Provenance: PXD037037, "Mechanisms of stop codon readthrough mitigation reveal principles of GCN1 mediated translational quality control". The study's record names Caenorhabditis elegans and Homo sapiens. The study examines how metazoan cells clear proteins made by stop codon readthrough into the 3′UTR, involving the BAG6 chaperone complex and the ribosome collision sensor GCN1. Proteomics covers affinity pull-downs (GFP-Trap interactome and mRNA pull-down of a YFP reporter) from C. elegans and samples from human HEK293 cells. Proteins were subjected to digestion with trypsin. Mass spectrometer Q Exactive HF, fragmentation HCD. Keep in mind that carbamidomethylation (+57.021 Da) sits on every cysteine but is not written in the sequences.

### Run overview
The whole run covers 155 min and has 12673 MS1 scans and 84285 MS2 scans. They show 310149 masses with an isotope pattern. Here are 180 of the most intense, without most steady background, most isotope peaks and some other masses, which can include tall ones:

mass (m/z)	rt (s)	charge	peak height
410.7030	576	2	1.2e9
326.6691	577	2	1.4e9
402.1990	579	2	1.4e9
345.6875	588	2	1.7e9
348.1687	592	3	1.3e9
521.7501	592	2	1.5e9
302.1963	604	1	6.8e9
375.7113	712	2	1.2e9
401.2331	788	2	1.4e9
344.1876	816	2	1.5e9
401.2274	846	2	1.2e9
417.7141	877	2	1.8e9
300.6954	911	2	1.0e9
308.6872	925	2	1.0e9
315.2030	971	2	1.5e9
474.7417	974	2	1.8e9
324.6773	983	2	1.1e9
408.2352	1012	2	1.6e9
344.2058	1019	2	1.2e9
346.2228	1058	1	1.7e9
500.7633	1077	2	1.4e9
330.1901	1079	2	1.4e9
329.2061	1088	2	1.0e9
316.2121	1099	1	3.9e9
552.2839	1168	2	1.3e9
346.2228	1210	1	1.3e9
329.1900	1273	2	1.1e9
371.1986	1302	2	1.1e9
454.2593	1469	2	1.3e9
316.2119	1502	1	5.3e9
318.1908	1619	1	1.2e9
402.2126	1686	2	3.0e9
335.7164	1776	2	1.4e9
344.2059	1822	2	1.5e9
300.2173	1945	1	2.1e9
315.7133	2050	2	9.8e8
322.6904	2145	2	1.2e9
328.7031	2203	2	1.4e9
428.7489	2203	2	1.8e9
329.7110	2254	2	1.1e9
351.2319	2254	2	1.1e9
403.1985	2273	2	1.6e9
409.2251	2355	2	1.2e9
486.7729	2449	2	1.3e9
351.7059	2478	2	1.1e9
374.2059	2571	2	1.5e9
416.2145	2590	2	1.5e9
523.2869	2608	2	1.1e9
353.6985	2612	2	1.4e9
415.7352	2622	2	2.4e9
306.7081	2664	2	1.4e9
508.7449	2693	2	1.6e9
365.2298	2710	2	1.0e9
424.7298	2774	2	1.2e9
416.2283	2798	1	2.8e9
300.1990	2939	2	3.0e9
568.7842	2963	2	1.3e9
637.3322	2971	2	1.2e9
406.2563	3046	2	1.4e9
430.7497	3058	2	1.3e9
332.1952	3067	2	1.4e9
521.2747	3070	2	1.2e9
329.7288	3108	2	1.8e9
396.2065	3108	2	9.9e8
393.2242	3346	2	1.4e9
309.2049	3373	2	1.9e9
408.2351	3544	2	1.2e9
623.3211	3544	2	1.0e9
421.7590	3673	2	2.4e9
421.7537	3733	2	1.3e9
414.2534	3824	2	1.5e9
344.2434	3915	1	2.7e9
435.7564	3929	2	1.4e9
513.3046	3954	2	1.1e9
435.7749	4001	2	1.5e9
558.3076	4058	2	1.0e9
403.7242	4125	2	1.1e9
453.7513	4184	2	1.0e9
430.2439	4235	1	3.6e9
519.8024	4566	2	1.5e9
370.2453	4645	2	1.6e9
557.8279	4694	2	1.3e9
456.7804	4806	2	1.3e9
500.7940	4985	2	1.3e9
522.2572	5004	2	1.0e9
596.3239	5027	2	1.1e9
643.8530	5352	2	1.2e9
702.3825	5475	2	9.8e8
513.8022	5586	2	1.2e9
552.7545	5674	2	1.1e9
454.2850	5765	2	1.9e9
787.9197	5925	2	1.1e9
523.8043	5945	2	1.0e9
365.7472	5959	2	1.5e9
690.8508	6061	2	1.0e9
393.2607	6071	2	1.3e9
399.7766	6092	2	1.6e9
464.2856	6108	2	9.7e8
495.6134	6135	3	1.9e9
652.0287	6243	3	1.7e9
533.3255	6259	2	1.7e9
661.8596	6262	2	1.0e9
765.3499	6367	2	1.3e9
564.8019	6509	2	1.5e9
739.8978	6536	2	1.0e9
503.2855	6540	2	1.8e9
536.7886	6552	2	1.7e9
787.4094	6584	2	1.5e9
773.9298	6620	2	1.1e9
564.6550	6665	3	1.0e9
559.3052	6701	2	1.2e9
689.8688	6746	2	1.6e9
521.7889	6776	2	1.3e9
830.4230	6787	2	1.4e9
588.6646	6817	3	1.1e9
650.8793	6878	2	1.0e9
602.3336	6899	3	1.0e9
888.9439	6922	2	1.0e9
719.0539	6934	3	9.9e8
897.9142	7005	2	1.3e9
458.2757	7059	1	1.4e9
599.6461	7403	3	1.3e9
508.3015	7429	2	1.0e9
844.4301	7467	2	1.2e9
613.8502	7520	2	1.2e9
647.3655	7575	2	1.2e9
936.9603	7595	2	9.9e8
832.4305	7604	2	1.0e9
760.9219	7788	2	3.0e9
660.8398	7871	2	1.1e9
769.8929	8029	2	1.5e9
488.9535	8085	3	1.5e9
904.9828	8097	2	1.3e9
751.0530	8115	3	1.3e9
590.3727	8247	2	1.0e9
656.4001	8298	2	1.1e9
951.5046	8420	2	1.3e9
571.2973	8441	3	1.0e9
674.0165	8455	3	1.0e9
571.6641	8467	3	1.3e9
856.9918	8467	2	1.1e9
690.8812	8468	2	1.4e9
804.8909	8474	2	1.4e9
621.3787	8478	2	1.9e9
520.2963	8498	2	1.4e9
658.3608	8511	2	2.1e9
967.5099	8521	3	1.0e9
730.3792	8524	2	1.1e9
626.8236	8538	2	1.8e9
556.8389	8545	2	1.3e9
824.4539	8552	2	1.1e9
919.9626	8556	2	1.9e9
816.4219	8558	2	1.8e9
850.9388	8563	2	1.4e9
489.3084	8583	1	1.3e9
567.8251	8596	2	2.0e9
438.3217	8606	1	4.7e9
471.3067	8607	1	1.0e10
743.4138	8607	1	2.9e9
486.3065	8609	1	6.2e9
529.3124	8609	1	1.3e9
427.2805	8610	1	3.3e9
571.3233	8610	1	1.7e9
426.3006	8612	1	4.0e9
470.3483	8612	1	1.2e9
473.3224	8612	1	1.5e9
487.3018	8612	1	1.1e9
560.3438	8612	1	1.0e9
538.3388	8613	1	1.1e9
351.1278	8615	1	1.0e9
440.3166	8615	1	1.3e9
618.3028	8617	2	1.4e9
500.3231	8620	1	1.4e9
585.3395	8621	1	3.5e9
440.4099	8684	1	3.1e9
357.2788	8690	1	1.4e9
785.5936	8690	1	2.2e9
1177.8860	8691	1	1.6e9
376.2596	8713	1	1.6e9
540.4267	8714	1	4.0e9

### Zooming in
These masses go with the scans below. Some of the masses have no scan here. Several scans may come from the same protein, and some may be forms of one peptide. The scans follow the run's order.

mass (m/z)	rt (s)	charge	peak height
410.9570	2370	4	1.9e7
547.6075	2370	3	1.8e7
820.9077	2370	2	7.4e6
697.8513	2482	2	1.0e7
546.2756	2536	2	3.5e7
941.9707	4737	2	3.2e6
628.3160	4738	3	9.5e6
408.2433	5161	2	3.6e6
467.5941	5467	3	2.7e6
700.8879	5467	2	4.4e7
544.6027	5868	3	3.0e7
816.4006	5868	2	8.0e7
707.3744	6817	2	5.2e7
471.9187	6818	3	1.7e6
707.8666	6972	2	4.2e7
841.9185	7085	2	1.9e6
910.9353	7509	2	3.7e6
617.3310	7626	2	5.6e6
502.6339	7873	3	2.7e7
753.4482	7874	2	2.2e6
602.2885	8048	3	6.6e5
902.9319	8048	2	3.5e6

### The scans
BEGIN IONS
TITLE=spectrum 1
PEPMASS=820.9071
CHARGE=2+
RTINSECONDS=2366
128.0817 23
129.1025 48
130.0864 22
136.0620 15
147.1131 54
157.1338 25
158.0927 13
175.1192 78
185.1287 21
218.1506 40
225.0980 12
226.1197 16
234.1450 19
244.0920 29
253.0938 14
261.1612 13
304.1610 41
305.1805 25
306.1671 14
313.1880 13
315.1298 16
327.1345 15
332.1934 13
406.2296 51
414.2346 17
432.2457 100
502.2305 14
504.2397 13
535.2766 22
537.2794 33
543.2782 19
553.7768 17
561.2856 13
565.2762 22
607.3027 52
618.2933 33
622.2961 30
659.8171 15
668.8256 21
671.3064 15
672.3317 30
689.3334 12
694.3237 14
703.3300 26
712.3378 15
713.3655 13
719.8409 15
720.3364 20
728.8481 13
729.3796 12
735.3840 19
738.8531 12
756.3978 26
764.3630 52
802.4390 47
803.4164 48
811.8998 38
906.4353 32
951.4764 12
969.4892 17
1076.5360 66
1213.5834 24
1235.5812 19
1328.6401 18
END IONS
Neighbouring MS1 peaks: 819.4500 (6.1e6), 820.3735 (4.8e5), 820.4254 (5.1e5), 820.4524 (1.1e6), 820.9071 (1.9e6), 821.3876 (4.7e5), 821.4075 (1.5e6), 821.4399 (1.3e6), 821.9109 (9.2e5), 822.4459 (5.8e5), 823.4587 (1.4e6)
Proposed sequence: IAQDHGISFHETSAK
How sure: 99%
Peak labels:
129.1025	y1-H2O
130.0864	y1-NH3
147.1131	y1
157.1338	a2
185.1287	b2
218.1506	y2
225.0980	DH-CO internal
244.0920	QD internal
253.0938	DH internal
305.1805	y3
313.1880	b3
315.1298	AQD internal
406.2296	y4
535.2766	y5
537.2794	a5
553.7768	b10(2+)
565.2762	b5
607.3027	y11(2+)
618.2933	b11(2+)
622.2961	b6
659.8171	b12-H2O(2+)
668.8256	b12(2+)
672.3317	y6
703.3300	b13-H2O(2+)
712.3378	b13(2+)
719.8409	y13-H2O(2+)
720.3364	y13-NH3(2+)
728.8481	y13(2+)
735.3840	b7
738.8531	b14-H2O(2+)
764.3630	y14(2+)
811.8998	precursor-H2O(2+)
906.4353	y8
951.4764	b9-H2O
969.4892	b9
1076.5360	y10
1213.5834	y11
1235.5812	b11
1328.6401	y12

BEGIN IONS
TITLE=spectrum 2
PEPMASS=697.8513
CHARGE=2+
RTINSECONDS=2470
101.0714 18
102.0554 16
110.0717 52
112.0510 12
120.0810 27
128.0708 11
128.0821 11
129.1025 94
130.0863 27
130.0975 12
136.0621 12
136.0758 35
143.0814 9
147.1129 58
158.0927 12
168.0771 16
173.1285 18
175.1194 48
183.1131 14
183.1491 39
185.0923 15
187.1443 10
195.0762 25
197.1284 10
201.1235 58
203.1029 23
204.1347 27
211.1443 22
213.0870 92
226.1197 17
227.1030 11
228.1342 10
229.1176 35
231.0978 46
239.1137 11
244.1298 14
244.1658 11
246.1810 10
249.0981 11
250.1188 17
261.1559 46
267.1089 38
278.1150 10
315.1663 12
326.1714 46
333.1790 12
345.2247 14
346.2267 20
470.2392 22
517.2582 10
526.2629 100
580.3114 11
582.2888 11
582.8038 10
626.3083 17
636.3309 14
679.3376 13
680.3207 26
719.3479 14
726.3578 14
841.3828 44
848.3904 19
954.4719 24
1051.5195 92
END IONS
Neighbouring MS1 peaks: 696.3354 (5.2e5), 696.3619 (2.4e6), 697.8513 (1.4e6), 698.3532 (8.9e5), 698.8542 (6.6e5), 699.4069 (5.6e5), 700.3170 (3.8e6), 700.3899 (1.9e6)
Proposed sequence: ETLPLDQQHEGK
How sure: 99%
Peak labels:
101.0714	imm(Q)
102.0554	a1
110.0717	imm(H)
129.1025	y1-H2O
130.0863	y1-NH3
147.1129	y1
183.1491	LP-CO internal
201.1235	LD-CO internal
203.1029	a2
204.1347	y2
211.1443	LP internal
213.0870	b2-H2O
229.1176	LD internal
231.0978	b2
239.1137	HE-CO internal
249.0981	HE-H2O internal
267.1089	HE internal
315.1663	y3-H2O
326.1714	b3-H2O
333.1790	y3
470.2392	y4
517.2582	y9-H2O(2+)
526.2629	y9(2+)
582.2888	PLDQQ internal
582.8038	y10(2+)
719.3479	PLDQQH internal
726.3578	y6
841.3828	y7
954.4719	y8
1051.5195	y9

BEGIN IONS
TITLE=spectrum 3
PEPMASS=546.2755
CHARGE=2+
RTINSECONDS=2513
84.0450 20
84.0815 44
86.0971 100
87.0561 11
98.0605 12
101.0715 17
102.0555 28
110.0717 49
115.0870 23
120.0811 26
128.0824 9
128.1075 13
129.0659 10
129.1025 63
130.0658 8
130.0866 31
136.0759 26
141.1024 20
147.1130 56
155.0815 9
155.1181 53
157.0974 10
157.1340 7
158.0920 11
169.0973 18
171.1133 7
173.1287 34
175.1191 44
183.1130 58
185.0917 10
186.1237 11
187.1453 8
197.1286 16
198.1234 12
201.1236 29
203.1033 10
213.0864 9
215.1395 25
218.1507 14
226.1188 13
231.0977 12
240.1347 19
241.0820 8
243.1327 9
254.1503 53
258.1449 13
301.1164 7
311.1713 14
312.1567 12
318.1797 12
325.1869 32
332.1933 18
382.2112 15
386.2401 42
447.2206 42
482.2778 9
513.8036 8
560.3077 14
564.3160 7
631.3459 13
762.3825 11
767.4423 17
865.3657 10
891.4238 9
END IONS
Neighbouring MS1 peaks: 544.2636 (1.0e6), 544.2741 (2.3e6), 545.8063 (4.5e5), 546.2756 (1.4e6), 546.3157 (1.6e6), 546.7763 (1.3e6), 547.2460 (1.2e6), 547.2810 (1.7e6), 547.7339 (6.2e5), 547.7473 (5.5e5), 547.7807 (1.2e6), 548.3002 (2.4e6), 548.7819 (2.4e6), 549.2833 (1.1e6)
Proposed sequence: VTEMAIN(deam)GQK
How sure: 99%
Peak labels:
84.0450	imm(E-H2O)
84.0815	imm(K-NH3)
86.0971	imm(L/I)
101.0715	imm(Q)
102.0555	imm(E)
129.1025	y1-H2O
130.0866	y1-NH3
147.1130	y1
173.1287	a2
183.1130	b2-H2O
201.1236	b2
258.1449	y2-NH3
301.1164	N(deam)GQ internal
312.1567	b3-H2O
332.1933	y3
447.2206	y4
560.3077	y5
631.3459	y6
762.3825	y7
891.4238	y8

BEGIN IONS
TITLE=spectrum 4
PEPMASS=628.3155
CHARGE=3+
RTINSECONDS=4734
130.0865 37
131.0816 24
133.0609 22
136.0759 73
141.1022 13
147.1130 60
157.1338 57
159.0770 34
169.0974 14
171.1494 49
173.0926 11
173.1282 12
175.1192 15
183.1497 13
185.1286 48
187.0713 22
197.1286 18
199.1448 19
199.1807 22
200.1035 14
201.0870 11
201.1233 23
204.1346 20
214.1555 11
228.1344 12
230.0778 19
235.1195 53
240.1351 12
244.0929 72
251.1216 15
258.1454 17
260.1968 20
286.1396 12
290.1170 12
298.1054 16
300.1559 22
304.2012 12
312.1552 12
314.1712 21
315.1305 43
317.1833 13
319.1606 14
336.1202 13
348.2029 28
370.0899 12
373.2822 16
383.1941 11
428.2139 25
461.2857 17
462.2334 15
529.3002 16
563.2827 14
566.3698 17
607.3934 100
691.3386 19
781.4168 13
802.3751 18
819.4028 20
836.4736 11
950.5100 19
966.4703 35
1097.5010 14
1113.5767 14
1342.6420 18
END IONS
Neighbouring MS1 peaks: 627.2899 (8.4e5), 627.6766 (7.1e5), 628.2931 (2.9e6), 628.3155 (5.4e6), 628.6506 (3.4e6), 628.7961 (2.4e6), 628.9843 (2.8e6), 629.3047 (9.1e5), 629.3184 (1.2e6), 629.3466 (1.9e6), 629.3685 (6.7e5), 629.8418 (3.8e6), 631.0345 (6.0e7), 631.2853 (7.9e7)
Proposed sequence: IADQINDYNNDPHIIK
How sure: 99%
Peak labels:
130.0865	y1-NH3
136.0759	imm(Y)
147.1130	y1
157.1338	a2
185.1286	b2
260.1968	y2
300.1559	b3
304.2012	y5(2+)
315.1305	ADQ internal
348.2029	PHI internal
373.2822	y3
428.2139	b4
461.2857	PHII internal
607.3934	y5
836.4736	y7
950.5100	y8
1113.5767	y9
1342.6420	y11

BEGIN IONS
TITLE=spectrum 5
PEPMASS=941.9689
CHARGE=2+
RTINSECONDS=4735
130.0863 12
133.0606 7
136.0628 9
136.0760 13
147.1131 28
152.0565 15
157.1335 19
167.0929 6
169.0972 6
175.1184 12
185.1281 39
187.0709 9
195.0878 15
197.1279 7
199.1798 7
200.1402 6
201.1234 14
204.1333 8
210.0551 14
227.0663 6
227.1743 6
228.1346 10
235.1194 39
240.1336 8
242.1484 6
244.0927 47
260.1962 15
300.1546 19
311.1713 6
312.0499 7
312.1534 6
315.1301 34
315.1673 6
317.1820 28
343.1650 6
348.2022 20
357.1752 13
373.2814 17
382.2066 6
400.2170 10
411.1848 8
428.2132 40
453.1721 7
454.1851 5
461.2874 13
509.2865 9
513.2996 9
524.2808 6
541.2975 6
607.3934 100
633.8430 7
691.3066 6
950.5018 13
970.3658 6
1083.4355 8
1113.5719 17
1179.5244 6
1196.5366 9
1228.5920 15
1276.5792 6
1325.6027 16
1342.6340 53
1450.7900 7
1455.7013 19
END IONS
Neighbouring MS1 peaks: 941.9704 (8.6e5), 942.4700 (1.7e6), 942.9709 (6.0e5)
The same neutral mass as scan 4, at another charge and at about the same time. The peaks in common include scan 4's b4, y1, y2, y3, y5, y8, y9 and y11.
Proposed sequence: IADQINDYNNDPHIIK
How sure: 99%
Peak labels:
130.0863	y1-NH3
136.0760	imm(Y)
147.1131	y1
157.1335	a2
185.1281	b2
187.0709	AD internal
199.1798	II-CO internal
200.1402	IN-CO internal
227.1743	II internal
228.1346	IN internal
235.1194	PH internal
242.1484	QI internal
244.0927	DQ internal
260.1962	y2
300.1546	b3
315.1301	ADQ internal
348.2022	PHI internal
357.1752	DQI internal
373.2814	y3
400.2170	a4
411.1848	b4-NH3
428.2132	b4
461.2874	PHII internal
513.2996	a5
541.2975	b5
607.3934	y5
950.5018	y8
1113.5719	y9
1228.5920	y10
1325.6027	y11-NH3
1342.6340	y11

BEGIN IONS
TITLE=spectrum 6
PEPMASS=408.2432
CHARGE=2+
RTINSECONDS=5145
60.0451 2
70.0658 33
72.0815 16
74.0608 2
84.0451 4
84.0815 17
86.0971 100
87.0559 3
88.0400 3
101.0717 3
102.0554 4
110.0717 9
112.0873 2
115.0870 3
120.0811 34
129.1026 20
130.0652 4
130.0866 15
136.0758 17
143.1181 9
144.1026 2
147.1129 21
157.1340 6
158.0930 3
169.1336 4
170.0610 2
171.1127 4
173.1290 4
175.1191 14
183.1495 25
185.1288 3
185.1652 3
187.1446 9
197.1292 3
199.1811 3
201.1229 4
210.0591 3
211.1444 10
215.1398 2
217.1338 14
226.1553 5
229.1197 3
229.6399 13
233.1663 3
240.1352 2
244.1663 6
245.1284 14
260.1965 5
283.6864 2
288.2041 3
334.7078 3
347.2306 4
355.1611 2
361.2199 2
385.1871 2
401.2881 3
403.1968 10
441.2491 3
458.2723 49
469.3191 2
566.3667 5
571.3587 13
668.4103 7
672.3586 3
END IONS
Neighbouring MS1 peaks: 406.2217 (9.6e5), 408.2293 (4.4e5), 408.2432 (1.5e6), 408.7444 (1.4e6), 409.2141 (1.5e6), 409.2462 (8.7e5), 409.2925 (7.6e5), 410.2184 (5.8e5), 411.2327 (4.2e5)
Proposed sequence: FPLPVSR
How sure: 95%
Peak labels:
60.0451	imm(S)
70.0658	imm(P)
72.0815	imm(V)
86.0971	imm(L/I)
112.0873	imm(R-NH3)
120.0811	imm(F)
158.0930	y1-NH3
169.1336	PV-CO internal
175.1191	y1
183.1495	PL-CO internal
197.1292	PV internal
211.1444	PL internal
217.1338	a2
229.6399	y4(2+)
245.1284	b2
334.7078	y6(2+)
361.2199	y3
441.2491	y4-NH3
458.2723	y4
571.3587	y5
668.4103	y6

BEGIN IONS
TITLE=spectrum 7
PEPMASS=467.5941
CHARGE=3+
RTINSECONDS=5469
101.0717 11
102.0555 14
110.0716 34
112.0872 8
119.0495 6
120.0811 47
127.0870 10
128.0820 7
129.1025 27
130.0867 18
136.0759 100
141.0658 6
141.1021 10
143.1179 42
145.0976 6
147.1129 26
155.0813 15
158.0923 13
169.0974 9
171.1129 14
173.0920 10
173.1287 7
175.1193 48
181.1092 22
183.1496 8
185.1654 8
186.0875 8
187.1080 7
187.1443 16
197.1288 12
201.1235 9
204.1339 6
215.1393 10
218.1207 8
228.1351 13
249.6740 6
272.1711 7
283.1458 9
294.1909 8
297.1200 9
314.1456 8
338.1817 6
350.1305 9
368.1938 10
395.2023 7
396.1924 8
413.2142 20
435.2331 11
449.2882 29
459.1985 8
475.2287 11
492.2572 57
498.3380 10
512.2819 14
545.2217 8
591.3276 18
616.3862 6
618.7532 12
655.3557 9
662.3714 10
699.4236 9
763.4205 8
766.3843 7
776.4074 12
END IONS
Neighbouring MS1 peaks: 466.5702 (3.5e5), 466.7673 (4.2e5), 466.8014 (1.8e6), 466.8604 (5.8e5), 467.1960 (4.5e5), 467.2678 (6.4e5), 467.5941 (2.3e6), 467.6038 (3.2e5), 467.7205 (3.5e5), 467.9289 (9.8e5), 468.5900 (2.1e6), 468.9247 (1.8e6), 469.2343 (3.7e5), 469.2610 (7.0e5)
Proposed sequence: QANVVINAVGPYR
How sure: 99%
Peak labels:
101.0717	a1
112.0872	imm(R-NH3)
136.0759	imm(Y)
158.0923	y1-NH3
175.1193	y1
218.1207	y3(2+)
228.1351	AVG internal
297.1200	b3-NH3
314.1456	b3
338.1817	y2
395.2023	b4-H2O
396.1924	b4-NH3
413.2142	b4
435.2331	y3
475.2287	y4-NH3
492.2572	y4
512.2819	b5
591.3276	y5
776.4074	y7

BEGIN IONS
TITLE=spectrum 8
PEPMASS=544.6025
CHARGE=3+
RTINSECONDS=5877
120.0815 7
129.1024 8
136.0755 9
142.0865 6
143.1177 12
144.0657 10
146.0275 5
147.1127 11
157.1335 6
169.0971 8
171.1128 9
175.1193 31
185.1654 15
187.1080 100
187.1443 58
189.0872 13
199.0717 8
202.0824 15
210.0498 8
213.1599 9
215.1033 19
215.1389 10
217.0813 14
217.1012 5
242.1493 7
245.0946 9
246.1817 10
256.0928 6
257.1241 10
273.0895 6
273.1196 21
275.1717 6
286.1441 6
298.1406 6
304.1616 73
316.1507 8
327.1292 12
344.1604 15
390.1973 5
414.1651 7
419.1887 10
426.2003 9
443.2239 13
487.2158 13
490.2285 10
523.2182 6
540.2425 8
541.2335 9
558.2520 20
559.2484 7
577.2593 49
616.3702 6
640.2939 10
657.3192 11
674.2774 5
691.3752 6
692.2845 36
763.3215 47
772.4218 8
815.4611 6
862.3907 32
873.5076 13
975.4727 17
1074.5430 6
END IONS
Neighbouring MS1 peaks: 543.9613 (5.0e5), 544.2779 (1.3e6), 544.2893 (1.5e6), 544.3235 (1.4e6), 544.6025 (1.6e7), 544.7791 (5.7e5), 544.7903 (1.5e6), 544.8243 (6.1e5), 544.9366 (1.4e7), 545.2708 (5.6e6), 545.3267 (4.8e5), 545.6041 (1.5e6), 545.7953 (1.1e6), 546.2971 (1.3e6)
Proposed sequence: DVSNAAVIVADSADER
How sure: 99%
Peak labels:
143.1177	AV-CO internal
171.1128	AV internal
175.1193	y1
185.1654	VI-CO internal
187.1080	a2
202.0824	SN internal
213.1599	VI internal
215.1033	b2
242.1493	AAV internal
257.1241	NAA internal
273.1196	SNA internal
304.1616	y2
419.1887	y3
487.2158	b5
490.2285	y4
540.2425	b6-H2O
558.2520	b6
559.2484	y5-H2O
577.2593	y5
640.2939	b7-NH3
657.3192	b7
674.2774	y6-H2O
692.2845	y6
763.3215	y7
862.3907	y8
975.4727	y9
1074.5430	y10

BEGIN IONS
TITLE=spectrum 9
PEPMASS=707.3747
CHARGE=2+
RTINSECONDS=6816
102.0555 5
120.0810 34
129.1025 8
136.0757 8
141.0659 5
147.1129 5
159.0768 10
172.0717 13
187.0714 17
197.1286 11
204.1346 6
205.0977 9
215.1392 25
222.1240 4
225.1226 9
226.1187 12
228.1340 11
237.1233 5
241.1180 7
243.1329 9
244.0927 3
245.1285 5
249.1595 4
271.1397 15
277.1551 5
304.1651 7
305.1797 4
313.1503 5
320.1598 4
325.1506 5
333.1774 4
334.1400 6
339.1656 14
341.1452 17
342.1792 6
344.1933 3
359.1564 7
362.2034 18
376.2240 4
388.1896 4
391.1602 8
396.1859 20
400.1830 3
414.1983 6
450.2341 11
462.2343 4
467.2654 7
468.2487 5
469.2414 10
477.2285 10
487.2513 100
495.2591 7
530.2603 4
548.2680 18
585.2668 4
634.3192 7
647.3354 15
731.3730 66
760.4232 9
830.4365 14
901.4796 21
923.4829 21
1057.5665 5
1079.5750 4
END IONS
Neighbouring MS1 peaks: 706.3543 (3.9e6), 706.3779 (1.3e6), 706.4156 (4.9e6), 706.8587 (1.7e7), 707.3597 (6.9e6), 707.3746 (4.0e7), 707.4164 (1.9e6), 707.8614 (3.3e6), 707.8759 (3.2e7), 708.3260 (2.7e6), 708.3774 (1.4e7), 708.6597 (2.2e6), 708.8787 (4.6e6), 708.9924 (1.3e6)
Proposed sequence: ELNGVAVPFPGADK
How sure: 99%
Peak labels:
102.0555	a1
120.0810	imm(F)
129.1025	y1-H2O
147.1129	y1
159.0768	AD-CO internal
172.0717	NG internal
187.0714	AD internal
197.1286	VP internal
215.1392	a2
225.1226	b2-H2O
226.1187	PGA internal
228.1340	LN internal
243.1329	b2
244.0927	GAD internal
245.1285	PF internal
271.1397	NGV internal
333.1774	y3
339.1656	b3-H2O
341.1452	PGAD internal
342.1792	PFP internal
396.1859	b4-H2O
414.1983	b4
469.2414	y5-H2O
487.2513	y5
495.2591	b5-H2O
585.2668	PFPGAD internal
634.3192	y6
731.3730	y7
830.4365	y8
901.4796	y9
1057.5665	y11

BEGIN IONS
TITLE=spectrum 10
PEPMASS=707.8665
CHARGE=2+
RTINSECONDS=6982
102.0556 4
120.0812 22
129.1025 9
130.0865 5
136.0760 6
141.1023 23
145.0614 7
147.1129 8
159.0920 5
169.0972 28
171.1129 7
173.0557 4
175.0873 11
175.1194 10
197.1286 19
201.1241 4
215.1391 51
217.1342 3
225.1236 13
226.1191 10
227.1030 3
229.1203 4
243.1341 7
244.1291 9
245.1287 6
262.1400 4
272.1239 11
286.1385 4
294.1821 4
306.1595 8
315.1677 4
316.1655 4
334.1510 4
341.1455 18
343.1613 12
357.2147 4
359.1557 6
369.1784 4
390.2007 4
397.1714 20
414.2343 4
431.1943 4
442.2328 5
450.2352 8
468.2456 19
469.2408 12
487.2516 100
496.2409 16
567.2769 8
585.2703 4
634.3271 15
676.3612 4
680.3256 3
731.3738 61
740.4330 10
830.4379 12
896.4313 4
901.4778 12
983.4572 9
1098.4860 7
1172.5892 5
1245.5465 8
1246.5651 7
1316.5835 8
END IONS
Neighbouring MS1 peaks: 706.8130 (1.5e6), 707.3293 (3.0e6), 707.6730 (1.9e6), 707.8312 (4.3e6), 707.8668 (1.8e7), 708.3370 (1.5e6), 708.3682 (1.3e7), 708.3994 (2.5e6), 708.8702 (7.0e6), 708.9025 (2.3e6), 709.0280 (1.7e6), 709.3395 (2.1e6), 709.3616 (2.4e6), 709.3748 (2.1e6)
Against scan 9, this peptide measures about 0.98 Da heavier. Shared peaks include that scan's b2, y1, y5, y7, y8 and y9.
Proposed sequence: ELN(deam)GVAVPFPGADK
How sure: 99%
Peak labels:
102.0556	a1
120.0812	imm(F)
129.1025	y1-H2O
130.0865	y1-NH3
145.0614	N(deam)G-CO internal
147.1129	y1
171.1129	VA internal
173.0557	N(deam)G internal
197.1286	VP internal
201.1241	LN(deam)-CO internal
215.1391	a2
217.1342	PF-CO internal
225.1236	b2-H2O
226.1191	PGA internal
229.1203	LN(deam) internal
243.1341	b2
244.1291	y2-H2O
245.1287	PF internal
262.1400	y2
272.1239	N(deam)GV internal
286.1385	LN(deam)G internal
315.1677	y3-H2O
341.1455	PGAD internal
343.1613	N(deam)GVA internal
390.2007	y4
397.1714	b4-H2O
442.2328	y9-H2O(2+)
469.2408	y5-H2O
487.2516	y5
496.2409	b5-H2O
567.2769	b6-H2O
585.2703	PFPGAD internal
731.3738	y7
830.4379	y8
901.4778	y9
1172.5892	y12

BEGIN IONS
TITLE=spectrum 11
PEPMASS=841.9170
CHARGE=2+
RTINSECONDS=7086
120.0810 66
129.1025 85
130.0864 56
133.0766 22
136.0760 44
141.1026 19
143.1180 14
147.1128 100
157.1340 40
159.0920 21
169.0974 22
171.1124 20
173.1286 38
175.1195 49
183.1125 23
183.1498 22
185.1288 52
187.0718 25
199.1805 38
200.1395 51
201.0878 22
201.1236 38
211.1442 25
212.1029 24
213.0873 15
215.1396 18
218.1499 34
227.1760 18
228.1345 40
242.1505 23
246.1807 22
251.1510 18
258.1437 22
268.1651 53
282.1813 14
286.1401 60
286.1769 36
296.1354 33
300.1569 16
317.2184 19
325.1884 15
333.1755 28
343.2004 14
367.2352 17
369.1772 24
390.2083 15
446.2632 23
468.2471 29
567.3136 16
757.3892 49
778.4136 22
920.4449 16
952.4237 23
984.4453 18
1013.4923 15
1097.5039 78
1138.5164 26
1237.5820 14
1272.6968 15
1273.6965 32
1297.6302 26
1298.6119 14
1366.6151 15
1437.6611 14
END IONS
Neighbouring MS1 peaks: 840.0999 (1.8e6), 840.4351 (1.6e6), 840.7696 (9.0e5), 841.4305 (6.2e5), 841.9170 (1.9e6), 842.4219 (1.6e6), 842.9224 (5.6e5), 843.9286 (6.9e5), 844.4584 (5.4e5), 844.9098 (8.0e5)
Proposed sequence: (pyro)-QSFIGHQNGWVEAVK
How sure: 90%
Peak labels:
120.0810	imm(F)
129.1025	y1-H2O
130.0864	y1-NH3
147.1128	y1
159.0920	imm(W)
246.1807	y2
300.1569	VEA internal
317.2184	y3
446.2632	y4
952.4237	b9
1013.4923	y9-NH3
1138.5164	b10
1237.5820	b11
1366.6151	b12
1437.6611	b13

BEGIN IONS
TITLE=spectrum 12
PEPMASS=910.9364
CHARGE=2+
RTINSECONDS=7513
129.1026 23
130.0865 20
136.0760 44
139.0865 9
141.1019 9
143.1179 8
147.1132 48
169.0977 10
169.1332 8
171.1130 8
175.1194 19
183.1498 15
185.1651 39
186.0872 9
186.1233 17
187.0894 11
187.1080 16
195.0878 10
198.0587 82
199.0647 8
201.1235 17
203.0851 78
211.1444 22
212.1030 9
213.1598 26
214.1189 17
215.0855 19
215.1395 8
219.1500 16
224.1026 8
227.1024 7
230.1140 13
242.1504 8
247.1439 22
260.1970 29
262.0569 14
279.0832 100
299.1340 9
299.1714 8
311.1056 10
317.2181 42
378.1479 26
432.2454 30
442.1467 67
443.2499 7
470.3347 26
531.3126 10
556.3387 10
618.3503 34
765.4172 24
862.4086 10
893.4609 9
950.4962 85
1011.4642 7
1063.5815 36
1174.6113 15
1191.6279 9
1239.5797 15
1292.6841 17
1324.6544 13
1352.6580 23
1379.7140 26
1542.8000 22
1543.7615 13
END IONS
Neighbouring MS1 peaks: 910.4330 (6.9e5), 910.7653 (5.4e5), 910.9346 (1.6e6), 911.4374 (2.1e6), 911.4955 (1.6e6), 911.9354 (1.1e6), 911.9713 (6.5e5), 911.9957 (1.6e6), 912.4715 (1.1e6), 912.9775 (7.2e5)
Proposed sequence: MM(ox)YSTQIGQFSVDGIK
How sure: 80%
Other contenders: M(ox)MYSTQIGQFSVDGIK (confidence 20%)
Same sequence; the site is what is uncertain.
Peak labels for the leading candidate:
129.1026	y1-H2O
130.0865	y1-NH3
136.0760	imm(Y)
143.1179	IG-CO internal
147.1132	y1
169.0977	SV-H2O internal
171.1130	IG internal
186.0872	GQ internal
187.1080	SV internal
212.1030	TQ-H2O internal
215.0855	b2-CH4SO
230.1140	TQ internal
242.1504	QI internal
260.1970	y2
279.0832	b2
299.1714	QIG internal
311.1056	M(ox)Y internal
317.2181	y3
378.1479	b3-CH4SO
432.2454	y4
442.1467	b3
531.3126	y5
618.3503	y6
765.4172	y7
893.4609	y8
950.4962	y9
1063.5815	y10
1174.6113	y11-NH3
1191.6279	y11
1292.6841	y12
1379.7140	y13
1542.8000	y14

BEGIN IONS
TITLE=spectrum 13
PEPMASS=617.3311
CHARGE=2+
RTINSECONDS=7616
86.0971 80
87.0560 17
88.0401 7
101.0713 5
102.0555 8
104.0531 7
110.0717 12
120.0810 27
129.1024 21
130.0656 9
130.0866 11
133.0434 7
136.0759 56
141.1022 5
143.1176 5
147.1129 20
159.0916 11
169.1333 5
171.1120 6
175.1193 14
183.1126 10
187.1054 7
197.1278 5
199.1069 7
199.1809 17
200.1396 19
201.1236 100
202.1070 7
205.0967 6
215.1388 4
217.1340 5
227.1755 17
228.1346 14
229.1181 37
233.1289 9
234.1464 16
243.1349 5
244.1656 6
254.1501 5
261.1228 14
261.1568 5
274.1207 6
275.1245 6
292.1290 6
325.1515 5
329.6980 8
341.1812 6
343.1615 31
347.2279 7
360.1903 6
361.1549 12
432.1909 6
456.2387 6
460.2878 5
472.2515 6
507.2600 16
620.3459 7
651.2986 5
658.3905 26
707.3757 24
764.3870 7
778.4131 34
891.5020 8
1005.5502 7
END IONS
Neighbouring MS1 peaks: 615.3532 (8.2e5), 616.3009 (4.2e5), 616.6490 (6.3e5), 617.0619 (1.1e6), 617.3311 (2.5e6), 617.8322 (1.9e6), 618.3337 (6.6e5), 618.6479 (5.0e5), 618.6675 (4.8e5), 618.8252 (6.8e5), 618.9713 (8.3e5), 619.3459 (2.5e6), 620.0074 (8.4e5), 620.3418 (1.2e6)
Proposed sequence: DLNLASLCISK
How sure: 99%
Peak labels:
86.0971	imm(L/I)
87.0560	imm(N)
88.0401	a1
129.1024	y1-H2O
130.0866	y1-NH3
133.0434	imm(C(cam))
147.1129	y1
200.1396	LN-CO internal
201.1236	a2
228.1346	LN internal
229.1181	b2
234.1464	y2
274.1207	LC internal
325.1515	b3-H2O
343.1615	b3
347.2279	y3
361.1549	SLC internal
432.1909	ASLC internal
456.2387	b4
507.2600	y4
620.3459	y5
707.3757	y6
778.4131	y7
891.5020	y8
1005.5502	y9

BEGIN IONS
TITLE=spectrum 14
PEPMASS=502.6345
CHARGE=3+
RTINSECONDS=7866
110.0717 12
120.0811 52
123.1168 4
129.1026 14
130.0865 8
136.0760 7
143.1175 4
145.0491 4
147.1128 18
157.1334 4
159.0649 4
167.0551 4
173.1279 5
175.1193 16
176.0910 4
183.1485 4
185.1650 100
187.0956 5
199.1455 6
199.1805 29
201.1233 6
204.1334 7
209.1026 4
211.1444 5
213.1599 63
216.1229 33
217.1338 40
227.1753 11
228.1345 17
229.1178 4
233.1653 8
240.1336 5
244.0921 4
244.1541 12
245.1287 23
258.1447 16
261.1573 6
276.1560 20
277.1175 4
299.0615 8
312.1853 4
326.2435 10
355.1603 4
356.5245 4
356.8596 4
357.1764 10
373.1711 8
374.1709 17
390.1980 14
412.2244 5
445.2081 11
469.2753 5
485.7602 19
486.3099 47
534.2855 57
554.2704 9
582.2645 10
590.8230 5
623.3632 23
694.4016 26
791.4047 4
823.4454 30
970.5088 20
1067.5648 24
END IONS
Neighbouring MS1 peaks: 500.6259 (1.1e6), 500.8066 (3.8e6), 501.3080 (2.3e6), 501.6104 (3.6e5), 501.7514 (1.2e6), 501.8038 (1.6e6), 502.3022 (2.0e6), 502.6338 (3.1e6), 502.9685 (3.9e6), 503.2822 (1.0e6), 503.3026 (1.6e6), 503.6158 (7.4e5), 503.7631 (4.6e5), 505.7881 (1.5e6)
Proposed sequence: LVILPFEAHPTIR
How sure: 99%
Peak labels:
110.0717	imm(H)
120.0811	imm(F)
175.1193	y1
183.1485	LP-CO internal
185.1650	a2
199.1805	IL-CO internal
209.1026	AH internal
211.1444	LP internal
213.1599	b2
217.1338	PF-CO internal
227.1753	IL internal
245.1287	PF internal
277.1175	FE internal
312.1853	y5(2+)
326.2435	b3
374.1709	PFE internal
412.2244	y7(2+)
445.2081	PFEA internal
469.2753	y4-NH3
485.7602	y8(2+)
486.3099	y4
534.2855	y9(2+)
582.2645	PFEAH internal
590.8230	y10(2+)
623.3632	y5
694.4016	y6
823.4454	y7
970.5088	y8
1067.5648	y9

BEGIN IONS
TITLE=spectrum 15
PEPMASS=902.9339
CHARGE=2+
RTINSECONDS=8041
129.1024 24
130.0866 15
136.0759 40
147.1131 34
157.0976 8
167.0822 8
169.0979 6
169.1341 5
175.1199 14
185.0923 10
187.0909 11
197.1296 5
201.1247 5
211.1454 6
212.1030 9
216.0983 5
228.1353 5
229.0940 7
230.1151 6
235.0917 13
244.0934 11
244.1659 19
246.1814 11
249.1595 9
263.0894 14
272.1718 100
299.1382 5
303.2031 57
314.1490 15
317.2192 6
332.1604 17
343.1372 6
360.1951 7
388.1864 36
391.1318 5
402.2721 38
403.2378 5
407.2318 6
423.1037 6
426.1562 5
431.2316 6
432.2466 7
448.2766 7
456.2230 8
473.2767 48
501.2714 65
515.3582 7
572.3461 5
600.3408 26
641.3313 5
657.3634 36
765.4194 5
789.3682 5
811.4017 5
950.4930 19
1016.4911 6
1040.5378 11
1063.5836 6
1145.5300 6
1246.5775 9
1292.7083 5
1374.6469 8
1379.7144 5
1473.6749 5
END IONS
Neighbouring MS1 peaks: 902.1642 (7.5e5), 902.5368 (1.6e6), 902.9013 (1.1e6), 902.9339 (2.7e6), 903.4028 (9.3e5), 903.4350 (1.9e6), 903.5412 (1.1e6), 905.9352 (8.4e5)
Proposed sequence: MMYSTQIGQFSVDGIK
How sure: 99%
Peak labels:
129.1024	y1-H2O
130.0866	y1-NH3
136.0759	imm(Y)
147.1131	y1
235.0917	a2
263.0894	b2
317.2192	y3
426.1562	b3
432.2466	y4
600.3408	y6-H2O
765.4194	y7
950.4930	y9
1063.5836	y10
1292.7083	y12
1379.7144	y13

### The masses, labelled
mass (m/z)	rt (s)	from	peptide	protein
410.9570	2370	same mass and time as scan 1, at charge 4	IAQDHGISFHETSAK	rab-10
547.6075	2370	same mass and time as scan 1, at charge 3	IAQDHGISFHETSAK	rab-10
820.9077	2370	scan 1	IAQDHGISFHETSAK	rab-10
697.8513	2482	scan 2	ETLPLDQQHEGK	ldp-1
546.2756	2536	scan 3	VTEMAIN(deam)GQK	sptl-1
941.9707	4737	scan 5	IADQINDYNNDPHIIK	Secreted protein (Q9XUJ5)
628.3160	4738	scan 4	IADQINDYNNDPHIIK	Secreted protein (Q9XUJ5)
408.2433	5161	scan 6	FPLPVSR	fut-3
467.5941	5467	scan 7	QANVVINAVGPYR	ldp-1
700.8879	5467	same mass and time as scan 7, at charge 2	QANVVINAVGPYR	ldp-1
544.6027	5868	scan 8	DVSNAAVIVADSADER	ldp-1
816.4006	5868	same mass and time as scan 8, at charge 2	DVSNAAVIVADSADER	ldp-1
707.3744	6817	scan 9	ELNGVAVPFPGADK	ldp-1
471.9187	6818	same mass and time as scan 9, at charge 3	ELNGVAVPFPGADK	ldp-1
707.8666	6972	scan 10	ELN(deam)GVAVPFPGADK	ldp-1
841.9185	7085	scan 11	(pyro)-QSFIGHQNGWVEAVK	wdr-12
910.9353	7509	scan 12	MM(ox)YSTQIGQFSVDGIK (site uncertain)	protein disulfide-isomerase (Q9XTU8)
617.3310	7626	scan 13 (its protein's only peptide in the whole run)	DLNLASLCISK	Vacuolar ATPase assembly protein VMA22 (O01314) (rests on one peptide)
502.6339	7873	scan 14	LVILPFEAHPTIR	emb-4
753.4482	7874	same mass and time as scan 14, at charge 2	LVILPFEAHPTIR	emb-4
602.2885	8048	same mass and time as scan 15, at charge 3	MMYSTQIGQFSVDGIK	protein disulfide-isomerase (Q9XTU8)
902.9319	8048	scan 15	MMYSTQIGQFSVDGIK	protein disulfide-isomerase (Q9XTU8)

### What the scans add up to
- Scans 2, 7, 8, 9 and 10: 4 peptides of Lipid droplet localized protein (ldp-1, Q9GZE9). These scans cover residues 58-73, 81-93, 234-247 and 341-352 of its 426 residues.